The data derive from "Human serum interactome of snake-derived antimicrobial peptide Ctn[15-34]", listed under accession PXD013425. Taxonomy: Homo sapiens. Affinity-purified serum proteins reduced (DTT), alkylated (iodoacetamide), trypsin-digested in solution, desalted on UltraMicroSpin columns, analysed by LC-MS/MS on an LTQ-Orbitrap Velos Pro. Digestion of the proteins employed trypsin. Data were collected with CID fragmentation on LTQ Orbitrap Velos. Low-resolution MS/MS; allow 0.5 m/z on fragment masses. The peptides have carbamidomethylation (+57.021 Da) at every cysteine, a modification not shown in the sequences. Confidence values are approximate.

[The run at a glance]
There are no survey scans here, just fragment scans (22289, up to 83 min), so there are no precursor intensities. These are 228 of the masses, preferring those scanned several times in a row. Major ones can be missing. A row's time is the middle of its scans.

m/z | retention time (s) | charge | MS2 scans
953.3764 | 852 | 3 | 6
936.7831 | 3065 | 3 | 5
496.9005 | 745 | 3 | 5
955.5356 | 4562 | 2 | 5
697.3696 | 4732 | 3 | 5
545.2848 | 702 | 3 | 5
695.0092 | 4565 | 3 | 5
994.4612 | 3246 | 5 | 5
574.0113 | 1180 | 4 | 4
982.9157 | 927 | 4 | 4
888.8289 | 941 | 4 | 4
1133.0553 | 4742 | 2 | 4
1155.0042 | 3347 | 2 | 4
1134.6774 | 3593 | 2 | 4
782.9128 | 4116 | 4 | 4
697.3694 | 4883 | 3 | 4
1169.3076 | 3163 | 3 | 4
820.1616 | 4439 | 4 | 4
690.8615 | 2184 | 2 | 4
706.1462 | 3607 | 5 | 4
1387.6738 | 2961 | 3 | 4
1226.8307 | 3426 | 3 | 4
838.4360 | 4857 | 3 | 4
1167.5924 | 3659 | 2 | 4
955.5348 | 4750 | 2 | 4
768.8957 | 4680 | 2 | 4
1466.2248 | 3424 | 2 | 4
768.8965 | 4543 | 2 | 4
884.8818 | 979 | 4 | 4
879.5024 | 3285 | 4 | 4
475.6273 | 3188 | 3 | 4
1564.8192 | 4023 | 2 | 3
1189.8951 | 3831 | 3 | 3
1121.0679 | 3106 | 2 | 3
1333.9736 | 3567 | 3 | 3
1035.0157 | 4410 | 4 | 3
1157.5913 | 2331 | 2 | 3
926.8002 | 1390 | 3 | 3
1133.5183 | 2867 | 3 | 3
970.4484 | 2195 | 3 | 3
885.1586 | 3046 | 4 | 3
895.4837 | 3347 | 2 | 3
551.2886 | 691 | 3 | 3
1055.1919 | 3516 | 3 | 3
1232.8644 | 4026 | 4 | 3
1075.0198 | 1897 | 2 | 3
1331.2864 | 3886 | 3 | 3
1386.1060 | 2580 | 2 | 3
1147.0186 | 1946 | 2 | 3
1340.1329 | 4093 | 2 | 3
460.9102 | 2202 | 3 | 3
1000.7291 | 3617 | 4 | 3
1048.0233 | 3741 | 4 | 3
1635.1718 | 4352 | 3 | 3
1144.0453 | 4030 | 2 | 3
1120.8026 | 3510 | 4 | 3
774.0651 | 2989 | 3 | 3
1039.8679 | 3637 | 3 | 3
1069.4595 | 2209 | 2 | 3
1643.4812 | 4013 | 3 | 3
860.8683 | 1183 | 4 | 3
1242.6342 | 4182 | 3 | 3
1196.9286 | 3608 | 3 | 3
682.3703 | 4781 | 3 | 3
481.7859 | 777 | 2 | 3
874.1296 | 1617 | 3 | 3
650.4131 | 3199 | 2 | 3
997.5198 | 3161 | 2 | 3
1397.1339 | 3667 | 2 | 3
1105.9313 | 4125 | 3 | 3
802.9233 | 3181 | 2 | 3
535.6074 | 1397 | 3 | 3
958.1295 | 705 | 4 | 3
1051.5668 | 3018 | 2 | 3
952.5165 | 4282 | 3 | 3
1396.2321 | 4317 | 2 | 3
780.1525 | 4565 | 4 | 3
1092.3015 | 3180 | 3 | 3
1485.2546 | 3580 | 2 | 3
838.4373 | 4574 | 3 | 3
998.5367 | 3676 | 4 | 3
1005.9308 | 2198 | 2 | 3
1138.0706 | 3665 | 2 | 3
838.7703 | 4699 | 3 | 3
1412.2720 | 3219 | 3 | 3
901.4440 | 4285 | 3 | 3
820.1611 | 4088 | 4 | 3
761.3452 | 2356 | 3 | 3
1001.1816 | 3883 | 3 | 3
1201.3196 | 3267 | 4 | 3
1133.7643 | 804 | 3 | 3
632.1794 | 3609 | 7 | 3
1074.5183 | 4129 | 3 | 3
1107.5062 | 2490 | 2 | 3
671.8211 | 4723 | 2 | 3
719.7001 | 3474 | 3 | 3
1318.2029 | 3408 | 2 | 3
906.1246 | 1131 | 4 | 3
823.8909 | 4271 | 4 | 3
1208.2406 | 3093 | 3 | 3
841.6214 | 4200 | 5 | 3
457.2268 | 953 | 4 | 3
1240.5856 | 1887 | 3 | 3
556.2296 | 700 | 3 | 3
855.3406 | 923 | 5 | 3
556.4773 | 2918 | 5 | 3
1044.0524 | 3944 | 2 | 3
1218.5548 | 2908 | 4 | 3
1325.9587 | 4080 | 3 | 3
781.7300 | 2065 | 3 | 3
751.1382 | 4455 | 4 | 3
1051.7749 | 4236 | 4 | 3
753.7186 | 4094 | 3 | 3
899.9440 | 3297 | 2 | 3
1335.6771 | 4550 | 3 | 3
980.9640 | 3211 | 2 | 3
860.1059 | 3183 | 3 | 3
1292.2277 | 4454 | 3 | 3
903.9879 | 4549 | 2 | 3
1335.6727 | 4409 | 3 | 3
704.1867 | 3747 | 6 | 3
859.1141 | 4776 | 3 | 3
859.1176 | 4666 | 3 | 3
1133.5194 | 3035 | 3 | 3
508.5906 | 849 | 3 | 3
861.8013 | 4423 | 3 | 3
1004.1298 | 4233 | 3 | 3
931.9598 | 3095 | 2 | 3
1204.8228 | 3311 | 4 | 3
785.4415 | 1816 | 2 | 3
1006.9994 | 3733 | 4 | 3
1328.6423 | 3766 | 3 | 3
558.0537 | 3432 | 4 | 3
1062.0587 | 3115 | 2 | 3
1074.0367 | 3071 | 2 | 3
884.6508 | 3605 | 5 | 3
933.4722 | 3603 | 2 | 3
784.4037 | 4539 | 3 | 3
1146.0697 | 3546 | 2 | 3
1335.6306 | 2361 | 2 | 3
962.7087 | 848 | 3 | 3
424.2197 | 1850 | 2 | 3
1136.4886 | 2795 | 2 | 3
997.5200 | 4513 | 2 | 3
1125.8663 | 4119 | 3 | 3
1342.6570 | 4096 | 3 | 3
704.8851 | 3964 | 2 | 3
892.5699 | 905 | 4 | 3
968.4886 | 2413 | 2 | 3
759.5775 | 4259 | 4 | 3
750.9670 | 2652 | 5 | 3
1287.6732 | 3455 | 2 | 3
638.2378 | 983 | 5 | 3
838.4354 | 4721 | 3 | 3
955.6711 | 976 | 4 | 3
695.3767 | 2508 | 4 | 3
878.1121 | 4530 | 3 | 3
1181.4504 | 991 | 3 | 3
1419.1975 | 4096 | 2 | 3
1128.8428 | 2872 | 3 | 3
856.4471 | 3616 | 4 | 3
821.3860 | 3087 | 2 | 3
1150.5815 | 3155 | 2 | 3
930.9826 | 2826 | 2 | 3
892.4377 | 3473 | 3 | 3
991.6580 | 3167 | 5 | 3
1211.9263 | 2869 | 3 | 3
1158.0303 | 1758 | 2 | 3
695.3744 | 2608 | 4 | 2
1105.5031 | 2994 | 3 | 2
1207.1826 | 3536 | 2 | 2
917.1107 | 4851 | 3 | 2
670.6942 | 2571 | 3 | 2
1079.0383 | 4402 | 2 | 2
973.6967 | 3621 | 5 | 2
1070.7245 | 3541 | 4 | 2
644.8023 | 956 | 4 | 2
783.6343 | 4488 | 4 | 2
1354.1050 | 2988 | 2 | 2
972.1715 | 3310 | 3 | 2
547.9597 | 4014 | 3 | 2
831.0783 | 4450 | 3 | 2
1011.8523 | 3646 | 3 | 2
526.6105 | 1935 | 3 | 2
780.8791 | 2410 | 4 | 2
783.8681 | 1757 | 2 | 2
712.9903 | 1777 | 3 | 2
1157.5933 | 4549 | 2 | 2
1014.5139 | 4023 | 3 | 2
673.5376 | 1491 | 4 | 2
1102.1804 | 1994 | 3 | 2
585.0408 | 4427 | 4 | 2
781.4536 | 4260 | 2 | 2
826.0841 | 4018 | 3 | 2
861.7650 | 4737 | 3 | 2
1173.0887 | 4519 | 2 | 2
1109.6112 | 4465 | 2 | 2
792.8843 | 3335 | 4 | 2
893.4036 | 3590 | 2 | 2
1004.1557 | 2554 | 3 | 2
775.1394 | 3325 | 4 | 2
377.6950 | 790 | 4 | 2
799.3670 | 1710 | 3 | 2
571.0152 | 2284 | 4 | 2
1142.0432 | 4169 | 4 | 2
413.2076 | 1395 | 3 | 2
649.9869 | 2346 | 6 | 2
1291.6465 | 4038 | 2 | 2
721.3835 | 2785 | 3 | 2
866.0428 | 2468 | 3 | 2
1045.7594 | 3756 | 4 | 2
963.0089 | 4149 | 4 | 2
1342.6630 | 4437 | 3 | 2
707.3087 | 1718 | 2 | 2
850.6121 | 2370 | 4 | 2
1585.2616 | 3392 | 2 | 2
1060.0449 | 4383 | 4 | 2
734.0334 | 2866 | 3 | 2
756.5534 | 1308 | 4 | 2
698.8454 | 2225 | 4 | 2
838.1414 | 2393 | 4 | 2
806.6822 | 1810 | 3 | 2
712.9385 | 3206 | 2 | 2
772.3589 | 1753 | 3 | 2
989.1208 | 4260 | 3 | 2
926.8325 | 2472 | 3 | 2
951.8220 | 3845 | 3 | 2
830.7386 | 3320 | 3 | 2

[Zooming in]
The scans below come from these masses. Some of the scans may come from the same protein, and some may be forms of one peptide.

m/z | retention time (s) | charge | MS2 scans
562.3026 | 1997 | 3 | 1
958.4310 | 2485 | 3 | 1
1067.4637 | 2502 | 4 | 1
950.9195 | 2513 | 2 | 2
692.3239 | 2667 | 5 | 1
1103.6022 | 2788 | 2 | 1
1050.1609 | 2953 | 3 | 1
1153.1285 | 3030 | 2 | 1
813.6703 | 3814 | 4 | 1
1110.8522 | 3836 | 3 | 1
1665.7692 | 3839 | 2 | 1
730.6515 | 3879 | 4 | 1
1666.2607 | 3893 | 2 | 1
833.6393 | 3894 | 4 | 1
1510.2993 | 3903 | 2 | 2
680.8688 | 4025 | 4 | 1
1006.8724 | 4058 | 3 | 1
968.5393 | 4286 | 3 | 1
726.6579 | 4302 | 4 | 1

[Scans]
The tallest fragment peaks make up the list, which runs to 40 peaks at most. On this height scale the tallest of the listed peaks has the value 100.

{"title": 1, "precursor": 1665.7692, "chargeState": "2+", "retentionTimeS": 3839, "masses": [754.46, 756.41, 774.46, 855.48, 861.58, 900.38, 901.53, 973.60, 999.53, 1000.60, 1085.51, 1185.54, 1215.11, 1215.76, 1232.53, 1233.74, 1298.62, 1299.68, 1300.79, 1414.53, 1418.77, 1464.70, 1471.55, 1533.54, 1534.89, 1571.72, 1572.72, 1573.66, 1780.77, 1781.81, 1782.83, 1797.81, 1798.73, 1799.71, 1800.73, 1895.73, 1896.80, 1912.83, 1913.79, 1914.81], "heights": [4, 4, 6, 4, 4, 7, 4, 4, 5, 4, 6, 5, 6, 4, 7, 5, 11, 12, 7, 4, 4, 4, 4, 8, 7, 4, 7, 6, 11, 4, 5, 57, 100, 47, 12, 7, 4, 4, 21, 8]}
Marked peaks: 1797.81 (y16), 1780.77 (y16-NH3), 1298.62 (y11), 1895.73 (y17-NH3), 900.38 (y8), 1232.53 (b11), 774.46 (b7-NH3), 1185.54 (y10), 999.53 (y9), 1781.81 (y16-NH3 isotope), 1571.72 (y14), 901.53 (y8 isotope), 1000.60 (y9 isotope), 1418.77 (b13), 1896.80 (y17-NH3 isotope), 1912.83 (y17)
Shortlist:
* SLDFNTLVDNISVDPETGDLWVGCHPNGMK | high
Protein: Serum paraoxonase/arylesterase 1 (PON1, P27169)

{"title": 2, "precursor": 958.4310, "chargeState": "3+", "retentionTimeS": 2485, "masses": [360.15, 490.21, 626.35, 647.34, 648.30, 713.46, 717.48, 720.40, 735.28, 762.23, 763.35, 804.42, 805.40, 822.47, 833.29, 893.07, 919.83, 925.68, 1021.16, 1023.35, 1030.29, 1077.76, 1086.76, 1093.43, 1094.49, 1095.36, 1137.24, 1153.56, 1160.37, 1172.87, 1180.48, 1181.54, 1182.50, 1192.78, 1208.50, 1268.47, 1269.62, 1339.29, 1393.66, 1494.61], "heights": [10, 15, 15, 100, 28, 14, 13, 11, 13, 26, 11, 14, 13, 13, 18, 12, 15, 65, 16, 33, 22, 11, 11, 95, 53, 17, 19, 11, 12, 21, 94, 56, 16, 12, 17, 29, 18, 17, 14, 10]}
Marked peaks: 925.68 (y27+++ or b18++), 1023.35 (y10), 1030.29 (y20++), 1172.87 (y23++), 1137.24 (y22++), 1208.50 (y24++), 1339.29 (y26++), 1021.16 (y20-H2O++), 490.21 (y5), 713.46 (b14-H2O++), 1160.37 (y11), 893.07 (y26+++), 1192.78 (b23++), 720.40 (y7), 1086.76 (y21++), 1077.76 (b21++ or y21-H2O++)
Shortlist:
* VPFDAATLHTSTAMAAQHGMDDDGTGQK | high
Protein: Gelsolin (GSN, P06396)

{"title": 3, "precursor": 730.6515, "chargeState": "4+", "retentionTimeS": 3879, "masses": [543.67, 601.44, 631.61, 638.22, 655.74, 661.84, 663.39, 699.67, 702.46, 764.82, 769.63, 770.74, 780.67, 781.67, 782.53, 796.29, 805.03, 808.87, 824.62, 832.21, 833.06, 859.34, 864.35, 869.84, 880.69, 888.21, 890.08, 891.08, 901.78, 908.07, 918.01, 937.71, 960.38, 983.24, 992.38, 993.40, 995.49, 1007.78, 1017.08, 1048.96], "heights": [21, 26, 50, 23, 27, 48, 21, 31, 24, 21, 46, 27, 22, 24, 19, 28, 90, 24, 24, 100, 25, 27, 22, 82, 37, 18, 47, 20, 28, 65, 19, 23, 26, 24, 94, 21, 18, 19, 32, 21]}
Marked peaks: 832.21 (y22+++), 992.38 (y17++), 805.03 (y13++), 661.84 (y17+++), 890.08 (y15++), 769.63 (y12++), 699.67 (y18+++), 824.62 (b8), 937.71 (b9), 1048.96 (y18++)
Shortlist:
* AKLIALTLLGM[Oxidation]GLALFRN[Deamidated]HQSSYQTR | very low
* AKLIALTLLGM[Oxidation]GLALFRNHQSSYQ[Deamidated]TR | very low
* AKLIALTLLGM[Oxidation]GLALFRNHQ[Deamidated]SSYQTR | very low
Protein: Serum paraoxonase/arylesterase 1 (PON1, P27169), if the peptide is right

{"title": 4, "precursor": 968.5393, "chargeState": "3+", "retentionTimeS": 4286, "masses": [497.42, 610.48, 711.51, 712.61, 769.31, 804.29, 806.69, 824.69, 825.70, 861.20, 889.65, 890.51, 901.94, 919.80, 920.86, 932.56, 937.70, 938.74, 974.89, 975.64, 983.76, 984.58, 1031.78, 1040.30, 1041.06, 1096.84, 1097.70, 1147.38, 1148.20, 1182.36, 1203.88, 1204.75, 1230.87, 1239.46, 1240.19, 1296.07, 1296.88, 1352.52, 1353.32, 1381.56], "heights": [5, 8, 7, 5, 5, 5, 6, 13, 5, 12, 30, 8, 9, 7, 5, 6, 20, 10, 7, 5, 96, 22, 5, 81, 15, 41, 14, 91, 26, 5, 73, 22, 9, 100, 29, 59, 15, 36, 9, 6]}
Marked peaks: 1239.46 (y22++), 983.76 (y17++), 1147.38 (y20++), 1040.30 (y18++), 1203.88 (y21++), 1296.07 (y23++), 1096.84 (y19++), 1352.52 (y24++), 889.65 (y15++), 937.70 (b9), 824.69 (b8), 861.20 (y14++), 938.74 (b9 isotope), 901.94 (y24+++), 610.48 (b6), 711.51 (b7), 919.80 (b9-H2O), 806.69 (b8-H2O), 804.29 (y13++), 825.70 (b8 isotope), 497.42 (b5), 920.86 (b9-H2O isotope)
Shortlist:
* AKLIALTLLGMGLALFRNHQSSYQTR picked at isotope +1 | low
* AKLIALTLLGMGLALFRN[Deamidated]HQSSYQTR | very low
* AKLIALTLLGMGLALFRNHQ[Deamidated]SSYQTR | very low
* AKLIALTLLGMGLALFRNHQSSYQ[Deamidated]TR | very low
Protein: Serum paraoxonase/arylesterase 1 (PON1, P27169), if the peptide is right

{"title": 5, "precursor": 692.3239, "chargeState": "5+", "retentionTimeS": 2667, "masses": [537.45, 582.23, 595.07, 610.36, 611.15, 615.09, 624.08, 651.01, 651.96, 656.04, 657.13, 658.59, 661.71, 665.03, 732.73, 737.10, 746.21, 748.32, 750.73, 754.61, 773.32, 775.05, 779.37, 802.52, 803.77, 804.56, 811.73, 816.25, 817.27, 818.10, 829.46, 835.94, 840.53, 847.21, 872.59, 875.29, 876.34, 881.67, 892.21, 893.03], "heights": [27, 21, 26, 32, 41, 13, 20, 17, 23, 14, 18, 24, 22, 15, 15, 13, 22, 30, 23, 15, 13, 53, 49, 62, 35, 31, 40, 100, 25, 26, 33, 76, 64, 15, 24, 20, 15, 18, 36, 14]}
Marked peaks: 840.53 (y6-H2O), 802.52 (y22+++), 872.59 (y15++)
Shortlist:
* VPFDAATLHTSTAMAAQ[Deamidated]HGMDDDGTGQKQIWR | very low
* VPFDAATLHTSTAMAAQHGMDDDGTGQKQIWR picked at isotope +1 | very low
* VPFDAATLHTSTAMAAQHGMDDDGTGQKQ[Deamidated]IWR | very low
* VPFDAATLHTSTAMAAQHGMDDDGTGQ[Deamidated]KQIWR | very low
Protein: Gelsolin (GSN, P06396), if the peptide is right

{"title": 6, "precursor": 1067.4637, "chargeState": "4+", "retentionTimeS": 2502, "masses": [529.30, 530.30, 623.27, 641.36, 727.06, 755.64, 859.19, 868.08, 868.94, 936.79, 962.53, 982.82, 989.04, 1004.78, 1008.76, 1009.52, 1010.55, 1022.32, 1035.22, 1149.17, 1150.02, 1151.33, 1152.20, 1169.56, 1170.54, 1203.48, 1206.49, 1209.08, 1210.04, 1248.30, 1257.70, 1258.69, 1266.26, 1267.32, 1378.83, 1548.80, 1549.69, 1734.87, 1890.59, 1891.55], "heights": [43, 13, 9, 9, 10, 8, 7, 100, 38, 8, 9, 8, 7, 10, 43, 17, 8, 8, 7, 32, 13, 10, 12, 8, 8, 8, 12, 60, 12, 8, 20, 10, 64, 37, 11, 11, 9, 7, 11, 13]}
Marked peaks: 868.08 (y14++), 1266.26 (b22++), 1209.08 (b21++), 529.30 (y4), 1257.70 (b22-H2O++), 530.30 (y4 isotope), 1152.20 (b20++), 1378.83 (b24++), 727.06 (y11++), 623.27 (b6-H2O), 641.36 (b6), 755.64 (y12++), 982.82 (y16++), 1169.56 (y9), 1734.87 (y14), 989.04 (b17++)
Shortlist:
* FSPATHPSEGLEEN[Deamidated]YCRNPDNDPQGPWCYTTDPEKR picked at isotope +1 | moderate
* FSPATHPSEGLEENYCRNPDNDPQ[Deamidated]GPWCYTTDPEKR picked at isotope +1 | very low
Protein: Plasminogen (PLG, P00747)

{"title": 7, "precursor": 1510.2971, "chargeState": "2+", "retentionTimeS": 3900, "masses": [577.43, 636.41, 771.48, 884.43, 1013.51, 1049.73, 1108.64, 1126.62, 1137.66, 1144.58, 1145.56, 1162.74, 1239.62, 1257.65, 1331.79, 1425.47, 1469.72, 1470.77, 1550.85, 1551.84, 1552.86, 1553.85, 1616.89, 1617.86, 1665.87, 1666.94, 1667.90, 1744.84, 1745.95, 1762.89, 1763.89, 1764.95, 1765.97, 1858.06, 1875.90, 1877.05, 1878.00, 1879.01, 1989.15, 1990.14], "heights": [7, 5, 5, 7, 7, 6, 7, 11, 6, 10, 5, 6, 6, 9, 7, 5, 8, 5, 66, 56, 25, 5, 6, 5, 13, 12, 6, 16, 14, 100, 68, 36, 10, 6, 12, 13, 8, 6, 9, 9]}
Marked peaks: 1762.89 (y17), 1763.89 (y17 isotope), 1550.85 (y15), 1551.84 (y15 isotope), 1744.84 (y17-H2O), 1745.95 (y17-H2O isotope), 1877.05 (y18 isotope), 1665.87 (y16), 1666.94 (y16 isotope), 1875.90 (y18), 1126.62 (b11-H2O), 1144.58 (b11), 1989.15 (y19), 1990.14 (y19 isotope), 1257.65 (b12), 1469.72 (b14), 1013.51 (b10-H2O), 884.43 (b9-H2O), 577.43 (y5), 1239.62 (b12-H2O), 1162.74 (y11), 1049.73 (y10), 1145.56 (b11 isotope), 1470.77 (b14 isotope), 1425.47 (y27++), 771.48 (b8-H2O)
Shortlist:
* GIETGSEDLEILPN[Deamidated]GLAFISSGLKYPGIK | high
Protein: Serum paraoxonase/arylesterase 1 (PON1, P27169)

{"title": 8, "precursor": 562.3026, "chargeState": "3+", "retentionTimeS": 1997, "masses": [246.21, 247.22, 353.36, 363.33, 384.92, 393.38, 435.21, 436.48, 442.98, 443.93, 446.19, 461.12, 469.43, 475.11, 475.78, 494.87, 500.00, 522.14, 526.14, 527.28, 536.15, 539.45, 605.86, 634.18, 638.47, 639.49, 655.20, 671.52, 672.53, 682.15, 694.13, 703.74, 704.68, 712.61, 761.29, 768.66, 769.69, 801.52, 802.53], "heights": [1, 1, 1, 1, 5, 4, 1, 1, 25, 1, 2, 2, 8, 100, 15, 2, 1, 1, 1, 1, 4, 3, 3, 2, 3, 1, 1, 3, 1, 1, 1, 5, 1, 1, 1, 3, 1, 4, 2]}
Marked peaks: 475.11 (y12+++), 442.98 (y7++), 393.38 (y6++), 801.52 (b7), 536.15 (y9++), 802.53 (b7 isotope)
Shortlist:
* FDPVRGEVPPRYPR | moderate
Protein: Hemopexin (HPX, P02790), if the peptide is right

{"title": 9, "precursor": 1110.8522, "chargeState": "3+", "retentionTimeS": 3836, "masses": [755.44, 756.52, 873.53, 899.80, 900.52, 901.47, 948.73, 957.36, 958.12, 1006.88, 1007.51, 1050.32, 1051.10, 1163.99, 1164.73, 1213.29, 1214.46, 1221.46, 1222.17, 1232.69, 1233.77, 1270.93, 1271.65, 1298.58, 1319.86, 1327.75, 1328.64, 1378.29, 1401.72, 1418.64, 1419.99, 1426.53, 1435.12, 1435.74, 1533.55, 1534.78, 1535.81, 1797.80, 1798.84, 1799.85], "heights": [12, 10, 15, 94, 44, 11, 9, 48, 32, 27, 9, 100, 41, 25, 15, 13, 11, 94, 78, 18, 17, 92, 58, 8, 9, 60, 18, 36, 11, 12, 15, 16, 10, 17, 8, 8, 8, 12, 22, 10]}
The same neutral mass as scan 1, in a different charge state and at about the same time. Recurring here: scan 1's b11, b13, y8, y11 and y16.
Marked peaks: 1050.32 (y19++), 1221.46 (y22++), 899.80 (y16++), 1270.93 (y23++), 957.36 (y17++), 900.52 (y8), 1006.88 (y18++), 1163.99 (y21++), 1232.69 (b11), 1233.77 (b11 isotope), 873.53 (b8-NH3), 1797.80 (y16), 1418.64 (b13), 901.47 (y8 isotope), 1401.72 (b13-NH3), 1435.12 (y26++), 1319.86 (b12), 1298.58 (y11), 1533.55 (b14)
Shortlist:
* SLDFNTLVDNISVDPETGDLWVGCHPNGMK | high
Protein: Serum paraoxonase/arylesterase 1 (PON1, P27169)

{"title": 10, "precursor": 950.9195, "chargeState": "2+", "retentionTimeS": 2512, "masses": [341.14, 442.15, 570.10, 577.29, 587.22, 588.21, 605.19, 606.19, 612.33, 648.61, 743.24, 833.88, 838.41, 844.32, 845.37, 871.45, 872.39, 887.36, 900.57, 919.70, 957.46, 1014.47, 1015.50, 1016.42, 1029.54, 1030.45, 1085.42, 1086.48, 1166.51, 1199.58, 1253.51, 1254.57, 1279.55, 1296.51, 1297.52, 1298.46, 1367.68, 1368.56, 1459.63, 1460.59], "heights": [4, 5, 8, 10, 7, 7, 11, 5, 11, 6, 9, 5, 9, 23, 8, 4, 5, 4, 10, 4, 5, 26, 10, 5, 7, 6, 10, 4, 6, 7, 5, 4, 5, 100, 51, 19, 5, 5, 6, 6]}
Marked peaks: 1296.51 (y11), 1297.52 (y11 isotope), 1014.47 (y8), 844.32 (y6), 605.19 (b5), 612.33 (y4), 1015.50 (y8 isotope), 900.57 (y15++), 577.29 (a5), 1085.42 (y9), 743.24 (y5), 845.37 (y6 isotope), 1029.54 (a10), 1199.58 (y10), 587.22 (b5-H2O), 1459.63 (y12), 1460.59 (y12 isotope), 1279.55 (y11-NH3), 606.19 (b5 isotope), 442.15 (b4), 957.46 (y7), 1086.48 (y9 isotope), 887.36 (b8)
Shortlist:
* TPENYPNAGLTMNYCR | very high
Protein: Plasminogen (PLG, P00747)

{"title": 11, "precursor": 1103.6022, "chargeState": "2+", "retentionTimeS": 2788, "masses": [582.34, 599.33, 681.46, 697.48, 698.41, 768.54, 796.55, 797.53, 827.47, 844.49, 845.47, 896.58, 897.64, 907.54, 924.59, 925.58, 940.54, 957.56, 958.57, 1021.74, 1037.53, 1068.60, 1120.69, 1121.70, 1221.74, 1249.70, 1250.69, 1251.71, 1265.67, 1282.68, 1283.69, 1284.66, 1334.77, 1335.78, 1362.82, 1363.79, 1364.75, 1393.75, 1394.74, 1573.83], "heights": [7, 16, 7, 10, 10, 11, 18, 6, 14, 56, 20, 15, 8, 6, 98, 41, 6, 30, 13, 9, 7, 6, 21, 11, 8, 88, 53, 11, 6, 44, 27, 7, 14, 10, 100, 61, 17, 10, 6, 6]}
Marked peaks: 1362.82 (b12), 924.59 (b8), 1249.70 (b11), 1363.79 (b12 isotope), 844.49 (y7), 1250.69 (b11 isotope), 1282.68 (y11), 925.58 (b8 isotope), 957.56 (y8), 1283.69 (y11 isotope), 1120.69 (b10), 845.47 (y7 isotope), 796.55 (b7), 896.58 (a8), 827.47 (y7-NH3), 958.57 (y8 isotope), 1121.70 (b10 isotope), 768.54 (a7), 697.48 (b6), 1393.75 (y12-NH3), 1021.74 (b9 or b18-H2O++), 1221.74 (a11), 1394.74 (y12-NH3 isotope), 797.53 (b7 isotope), 907.54 (b8-NH3), 1265.67 (y11-NH3), 940.54 (y8-NH3), 1573.83 (b14), 1068.60 (y9-H2O)
Shortlist:
* LNALREVQPVELPNCNLVK | very high
Protein: Serum paraoxonase/arylesterase 1 (PON1, P27169)

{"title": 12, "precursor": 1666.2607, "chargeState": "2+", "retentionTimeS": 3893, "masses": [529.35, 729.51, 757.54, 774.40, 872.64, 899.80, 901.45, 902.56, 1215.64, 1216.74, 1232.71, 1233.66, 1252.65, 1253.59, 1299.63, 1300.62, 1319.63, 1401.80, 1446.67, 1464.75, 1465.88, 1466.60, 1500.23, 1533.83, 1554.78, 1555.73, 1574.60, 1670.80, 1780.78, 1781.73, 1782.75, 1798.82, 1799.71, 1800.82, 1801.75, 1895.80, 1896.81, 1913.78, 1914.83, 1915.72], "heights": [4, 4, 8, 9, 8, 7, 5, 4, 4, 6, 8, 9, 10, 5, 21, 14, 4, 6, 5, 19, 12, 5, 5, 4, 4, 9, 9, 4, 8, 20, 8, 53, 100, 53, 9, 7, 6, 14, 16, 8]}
Compared with scan 9, this peptide measures about 0.97 Da heavier. Recurring here: that scan's b11, b12, b14 and y16++.
Marked peaks: 1798.82 (y16), 1299.63 (y11), 1781.73 (y16-NH3), 1914.83 (y17 isotope), 1913.78 (y17), 1300.62 (y11 isotope), 1555.73 (y14-NH3), 774.40 (b7-NH3), 872.64 (b8-H2O), 1780.78 (y16-H2O), 1782.75 (y16-NH3 isotope), 1232.71 (b11), 899.80 (y16++), 1895.80 (y17-H2O), 1401.80 (b13-NH3), 901.45 (y8), 1319.63 (b12), 1554.78 (y14-H2O), 529.35 (y5-H2O), 1215.64 (b11-NH3), 1533.83 (b14)
Shortlist:
* SLDFNTLVDNISVDPETGDLWVGCHPN[Deamidated]GMK | low
Protein: Serum paraoxonase/arylesterase 1 (PON1, P27169), if the peptide is right

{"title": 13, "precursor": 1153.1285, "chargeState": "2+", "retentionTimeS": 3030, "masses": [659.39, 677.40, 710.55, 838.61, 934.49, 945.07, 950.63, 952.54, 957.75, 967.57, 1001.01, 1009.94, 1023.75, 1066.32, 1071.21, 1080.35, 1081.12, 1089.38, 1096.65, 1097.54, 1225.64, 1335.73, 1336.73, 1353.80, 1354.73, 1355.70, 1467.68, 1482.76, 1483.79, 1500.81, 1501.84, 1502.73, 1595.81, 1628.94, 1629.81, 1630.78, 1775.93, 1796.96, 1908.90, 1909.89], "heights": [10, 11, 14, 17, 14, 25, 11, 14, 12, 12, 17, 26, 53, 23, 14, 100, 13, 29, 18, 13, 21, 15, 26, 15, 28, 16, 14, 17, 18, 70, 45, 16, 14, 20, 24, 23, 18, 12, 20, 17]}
Marked peaks: 1080.35 (b18++), 1500.81 (y12), 1023.75 (b17++), 1501.84 (y12 isotope), 1336.73 (y11-NH3), 945.07 (y15++), 1629.81 (y13 isotope), 1225.64 (y10), 1908.90 (b16), 1628.94 (y13), 1096.65 (y9), 1775.93 (y14), 1483.79 (y12-NH3), 1909.89 (b16 isotope), 838.61 (y7), 1482.76 (y12-H2O), 1353.80 (y11), 1335.73 (y11-H2O), 1595.81 (b13), 952.54 (b8), 710.55 (y6), 934.49 (b8-H2O), 1467.68 (b12), 1097.54 (y9 isotope), 967.57 (y8), 677.40 (b6 or y11++), 950.63 (y8-NH3), 659.39 (b6-H2O)
Shortlist:
* STVELFKFQEEEKSLLHLK | very high
Protein: Serum paraoxonase/arylesterase 1 (PON1, P27169)

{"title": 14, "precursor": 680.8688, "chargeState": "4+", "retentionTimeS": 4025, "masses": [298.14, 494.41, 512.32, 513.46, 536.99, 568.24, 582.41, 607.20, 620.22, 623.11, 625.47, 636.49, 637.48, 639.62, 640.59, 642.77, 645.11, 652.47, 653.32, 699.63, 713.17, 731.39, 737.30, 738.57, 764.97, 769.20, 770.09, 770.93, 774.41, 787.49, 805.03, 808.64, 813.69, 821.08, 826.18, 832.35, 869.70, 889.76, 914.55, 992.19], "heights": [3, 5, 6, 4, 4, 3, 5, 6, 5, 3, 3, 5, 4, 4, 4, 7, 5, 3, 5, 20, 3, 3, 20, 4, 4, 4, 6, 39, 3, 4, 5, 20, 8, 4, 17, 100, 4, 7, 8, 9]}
Marked peaks: 832.35 (y22+++), 770.93 (y20+++), 737.30 (y19+++), 808.64 (y21+++), 699.63 (y18+++), 826.18 (y22-H2O+++), 992.19 (y17++), 512.32 (b5), 805.03 (y13++), 494.41 (b5-H2O), 738.57 (b7), 625.47 (b6), 568.24 (y4), 298.14 (b3)
Shortlist:
* LIALTLLGM[Oxidation]GLALFRNHQSSYQ[Deamidated]TR | low
* LIALTLLGM[Oxidation]GLALFRN[Deamidated]HQSSYQTR | very low
* LIALTLLGM[Oxidation]GLALFRNHQ[Deamidated]SSYQTR | very low
* LIALTLLGM[Oxidation]GLALFR[Deamidated]NHQSSYQTR | very low
Protein: Serum paraoxonase/arylesterase 1 (PON1, P27169)

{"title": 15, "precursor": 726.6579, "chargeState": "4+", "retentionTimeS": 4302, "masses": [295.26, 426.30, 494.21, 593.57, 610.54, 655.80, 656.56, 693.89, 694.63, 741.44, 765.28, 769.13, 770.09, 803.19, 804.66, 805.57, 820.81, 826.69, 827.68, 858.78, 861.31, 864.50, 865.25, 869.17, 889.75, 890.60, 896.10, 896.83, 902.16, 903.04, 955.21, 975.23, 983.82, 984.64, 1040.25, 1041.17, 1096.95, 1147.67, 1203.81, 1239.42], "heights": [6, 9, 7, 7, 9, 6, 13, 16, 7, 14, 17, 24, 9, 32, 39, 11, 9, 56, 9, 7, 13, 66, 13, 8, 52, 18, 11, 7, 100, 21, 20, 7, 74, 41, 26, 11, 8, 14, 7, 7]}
Marked peaks: 902.16 (y24+++), 983.82 (y17++), 864.50 (y23+++), 826.69 (y22+++), 889.75 (y15++), 804.66 (y13++), 803.19 (y21+++), 1040.25 (y18++), 769.13 (y12++), 955.21 (y16++), 765.28 (y20+++), 693.89 (y18+++), 741.44 (y6), 861.31 (y14++), 426.30 (b4), 610.54 (b6), 869.17 (y7), 1096.95 (y19++), 1203.81 (y21++), 1239.42 (y22++), 694.63 (b7-NH3), 295.26 (b3-H2O)
Shortlist:
* AKLIALTLLGMGLALFRNHQSSYQTR picked at isotope +1 | low
* AKLIALTLLGMGLALFRN[Deamidated]HQSSYQTR | very low
* AKLIALTLLGMGLALFRNHQ[Deamidated]SSYQTR | very low
Protein: Serum paraoxonase/arylesterase 1 (PON1, P27169)

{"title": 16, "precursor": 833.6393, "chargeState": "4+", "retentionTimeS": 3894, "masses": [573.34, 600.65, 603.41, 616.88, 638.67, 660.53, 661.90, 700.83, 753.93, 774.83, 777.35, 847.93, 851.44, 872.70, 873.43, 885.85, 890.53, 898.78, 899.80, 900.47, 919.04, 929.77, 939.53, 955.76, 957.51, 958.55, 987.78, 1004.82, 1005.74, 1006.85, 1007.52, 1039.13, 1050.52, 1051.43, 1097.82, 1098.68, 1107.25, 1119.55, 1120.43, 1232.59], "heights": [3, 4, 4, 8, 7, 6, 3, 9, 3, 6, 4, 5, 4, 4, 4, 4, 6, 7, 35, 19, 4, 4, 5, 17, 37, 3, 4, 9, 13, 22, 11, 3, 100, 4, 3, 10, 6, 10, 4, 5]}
Marked peaks: 1050.52 (y19++), 957.51 (y17++), 899.80 (y16++), 1006.85 (y18++), 1005.74 (b9), 1119.55 (b10), 700.83 (y19+++), 1107.25 (y20++), 890.53 (b8), 1232.59 (b11), 1120.43 (b10 isotope), 851.44 (y15++), 873.43 (b8-NH3)
Shortlist:
* SLDFNTLVDNISVDPETGDLWVGCHPN[Deamidated]GMK | low
Protein: Serum paraoxonase/arylesterase 1 (PON1, P27169), if the peptide is right

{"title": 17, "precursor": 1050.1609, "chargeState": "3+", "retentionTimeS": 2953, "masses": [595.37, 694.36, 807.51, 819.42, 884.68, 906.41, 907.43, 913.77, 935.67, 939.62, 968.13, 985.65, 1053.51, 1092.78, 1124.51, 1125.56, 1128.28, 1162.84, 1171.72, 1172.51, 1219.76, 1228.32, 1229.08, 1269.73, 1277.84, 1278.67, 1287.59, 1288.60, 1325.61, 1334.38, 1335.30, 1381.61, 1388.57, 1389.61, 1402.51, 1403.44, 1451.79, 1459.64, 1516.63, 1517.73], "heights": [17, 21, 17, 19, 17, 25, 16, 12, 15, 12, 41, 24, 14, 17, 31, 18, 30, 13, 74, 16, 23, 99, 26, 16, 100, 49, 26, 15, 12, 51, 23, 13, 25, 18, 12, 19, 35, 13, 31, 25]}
Marked peaks: 1277.84 (y23++), 1228.32 (y22++), 1171.72 (y21++), 1334.38 (y24++), 968.13 (y26+++), 1124.51 (y9), 1516.63 (y13), 1128.28 (y20++), 1287.59 (y10), 1517.73 (y13 isotope), 1388.57 (y11), 906.41 (y7), 985.65 (y17++), 694.36 (b6), 819.42 (y6), 1125.56 (y9 isotope), 1389.61 (y11 isotope), 1092.78 (y19++), 884.68 (y15++), 595.37 (b5), 807.51 (b7), 907.43 (y7 isotope), 1288.60 (y10 isotope), 935.67 (y25+++), 1053.51 (y8), 1381.61 (b13), 1459.64 (y12), 1402.51 (y25++)
Shortlist:
* CSPHLVLSALTSDNHGATYAFSGTHYWR | very high
Protein: Hemopexin (HPX, P02790)

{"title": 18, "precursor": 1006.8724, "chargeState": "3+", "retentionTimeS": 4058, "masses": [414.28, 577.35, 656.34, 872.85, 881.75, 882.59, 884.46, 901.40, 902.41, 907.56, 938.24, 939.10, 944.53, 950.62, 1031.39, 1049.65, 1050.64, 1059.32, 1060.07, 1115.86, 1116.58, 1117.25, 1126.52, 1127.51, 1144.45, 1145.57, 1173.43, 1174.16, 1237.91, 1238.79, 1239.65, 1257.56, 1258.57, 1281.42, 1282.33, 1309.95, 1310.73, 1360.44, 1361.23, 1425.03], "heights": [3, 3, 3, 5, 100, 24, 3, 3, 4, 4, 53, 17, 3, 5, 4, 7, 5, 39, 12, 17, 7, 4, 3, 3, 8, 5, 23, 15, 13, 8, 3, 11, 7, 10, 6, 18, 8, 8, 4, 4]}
Against scan 7, this peptide measures about 0.98 Da lighter. Recurring here: scan 7's b11, b12, y5, y10 and y27++.
Marked peaks: 881.75 (y17++), 938.24 (y18++), 1059.32 (y20++), 1173.43 (y22++), 1309.95 (y25++ or y12), 1115.86 (y21++), 1237.91 (y23++), 1257.56 (b12), 1281.42 (y24++), 1144.45 (b11), 1360.44 (y26++), 1049.65 (y10), 1116.58 (a11), 1258.57 (b12 isotope), 1050.64 (y10 isotope), 1031.39 (b10), 1425.03 (y27++), 902.41 (b9), 1126.52 (b11-H2O), 414.28 (y4), 577.35 (y5), 656.34 (b7-H2O), 1127.51 (b11-H2O isotope), 884.46 (b9-H2O)
Shortlist:
* GIETGSEDLEILPNGLAFISSGLKYPGIK | very high
Protein: Serum paraoxonase/arylesterase 1 (PON1, P27169)

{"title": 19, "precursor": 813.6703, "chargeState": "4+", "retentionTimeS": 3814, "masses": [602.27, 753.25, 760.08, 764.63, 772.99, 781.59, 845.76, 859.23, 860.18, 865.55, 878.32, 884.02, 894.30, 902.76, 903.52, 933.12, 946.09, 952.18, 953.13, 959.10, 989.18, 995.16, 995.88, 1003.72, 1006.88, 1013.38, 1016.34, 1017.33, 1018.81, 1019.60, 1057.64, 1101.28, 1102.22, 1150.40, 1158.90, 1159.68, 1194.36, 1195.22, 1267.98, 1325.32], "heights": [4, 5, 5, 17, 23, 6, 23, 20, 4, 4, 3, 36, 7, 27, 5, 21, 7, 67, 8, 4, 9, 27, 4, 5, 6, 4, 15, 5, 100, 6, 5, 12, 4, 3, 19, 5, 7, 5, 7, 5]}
Marked peaks: 1018.81 (y28+++), 952.18 (y26+++), 884.02 (y24+++), 995.16 (y27+++), 902.76 (y16++), 772.99 (y21+++), 845.76 (y23+++), 933.12 (y25+++), 859.23 (y15++), 1158.90 (y21++), 1016.34 (y18++), 1101.28 (y20++), 1267.98 (y23++), 1194.36 (y22++), 781.59 (y7), 1057.64 (y9), 1325.32 (y24++), 959.10 (y17++)
Shortlist:
* VVAEGFDFAN[Deamidated]GINISPDGKYVYIAELLAHK | moderate
* VVAEGFDFANGIN[Deamidated]ISPDGKYVYIAELLAHK | very low
Protein: Serum paraoxonase/arylesterase 1 (PON1, P27169)

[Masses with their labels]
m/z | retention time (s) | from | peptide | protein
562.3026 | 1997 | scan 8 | FDPVRGEVPPRYPR (uncertain) | HPX, if the peptide is right
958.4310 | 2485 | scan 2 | VPFDAATLHTSTAMAAQHGMDDDGTGQK | GSN
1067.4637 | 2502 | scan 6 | FSPATHPSEGLEEN[Deamidated]YCRNPDNDPQGPWCYTTDPEKR picked at isotope +1 (uncertain) | PLG
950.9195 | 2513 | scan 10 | TPENYPNAGLTMNYCR | PLG
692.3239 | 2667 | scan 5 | VPFDAATLHTSTAMAAQ[Deamidated]HGMDDDGTGQKQIWR (only a guess) | GSN, if the peptide is right
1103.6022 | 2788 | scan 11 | LNALREVQPVELPNCNLVK | PON1
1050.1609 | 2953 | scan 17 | CSPHLVLSALTSDNHGATYAFSGTHYWR | HPX
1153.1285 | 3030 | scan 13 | STVELFKFQEEEKSLLHLK | PON1
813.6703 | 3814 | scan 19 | VVAEGFDFAN[Deamidated]GINISPDGKYVYIAELLAHK (site uncertain) | PON1
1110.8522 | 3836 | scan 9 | SLDFNTLVDNISVDPETGDLWVGCHPNGMK | PON1
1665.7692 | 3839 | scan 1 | SLDFNTLVDNISVDPETGDLWVGCHPNGMK | PON1
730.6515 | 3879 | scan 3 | AKLIALTLLGM[Oxidation]GLALFRN[Deamidated]HQSSYQTR (only a guess) | PON1, if the peptide is right
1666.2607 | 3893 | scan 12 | SLDFNTLVDNISVDPETGDLWVGCHPN[Deamidated]GMK (uncertain) | PON1, if the peptide is right
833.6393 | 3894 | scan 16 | SLDFNTLVDNISVDPETGDLWVGCHPN[Deamidated]GMK (only a guess) | PON1, if the peptide is right
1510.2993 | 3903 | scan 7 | GIETGSEDLEILPN[Deamidated]GLAFISSGLKYPGIK | PON1
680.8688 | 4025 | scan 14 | LIALTLLGM[Oxidation]GLALFRNHQSSYQ[Deamidated]TR (site uncertain) | PON1
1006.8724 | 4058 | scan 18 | GIETGSEDLEILPNGLAFISSGLKYPGIK | PON1
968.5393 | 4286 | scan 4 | AKLIALTLLGMGLALFRNHQSSYQTR picked at isotope +1 (only a guess) | PON1, if the peptide is right
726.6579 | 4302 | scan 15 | AKLIALTLLGMGLALFRNHQSSYQTR picked at isotope +1 (modification uncertain) | PON1

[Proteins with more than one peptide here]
- Scans 1, 7, 9, 11, 13, 14, 15, 18 and 19: 7 peptides of Serum paraoxonase/arylesterase 1 (PON1, P27169). These scans cover residues 2-75, 139-157, 215-244 and 261-290 of its 355 residues. Scans 3, 4, 12 and 16 may belong here too.
- Scans 6 and 10: 2 peptides of Plasminogen (PLG, P00747). These scans cover residues 137-172 and 412-427 of its 810 residues.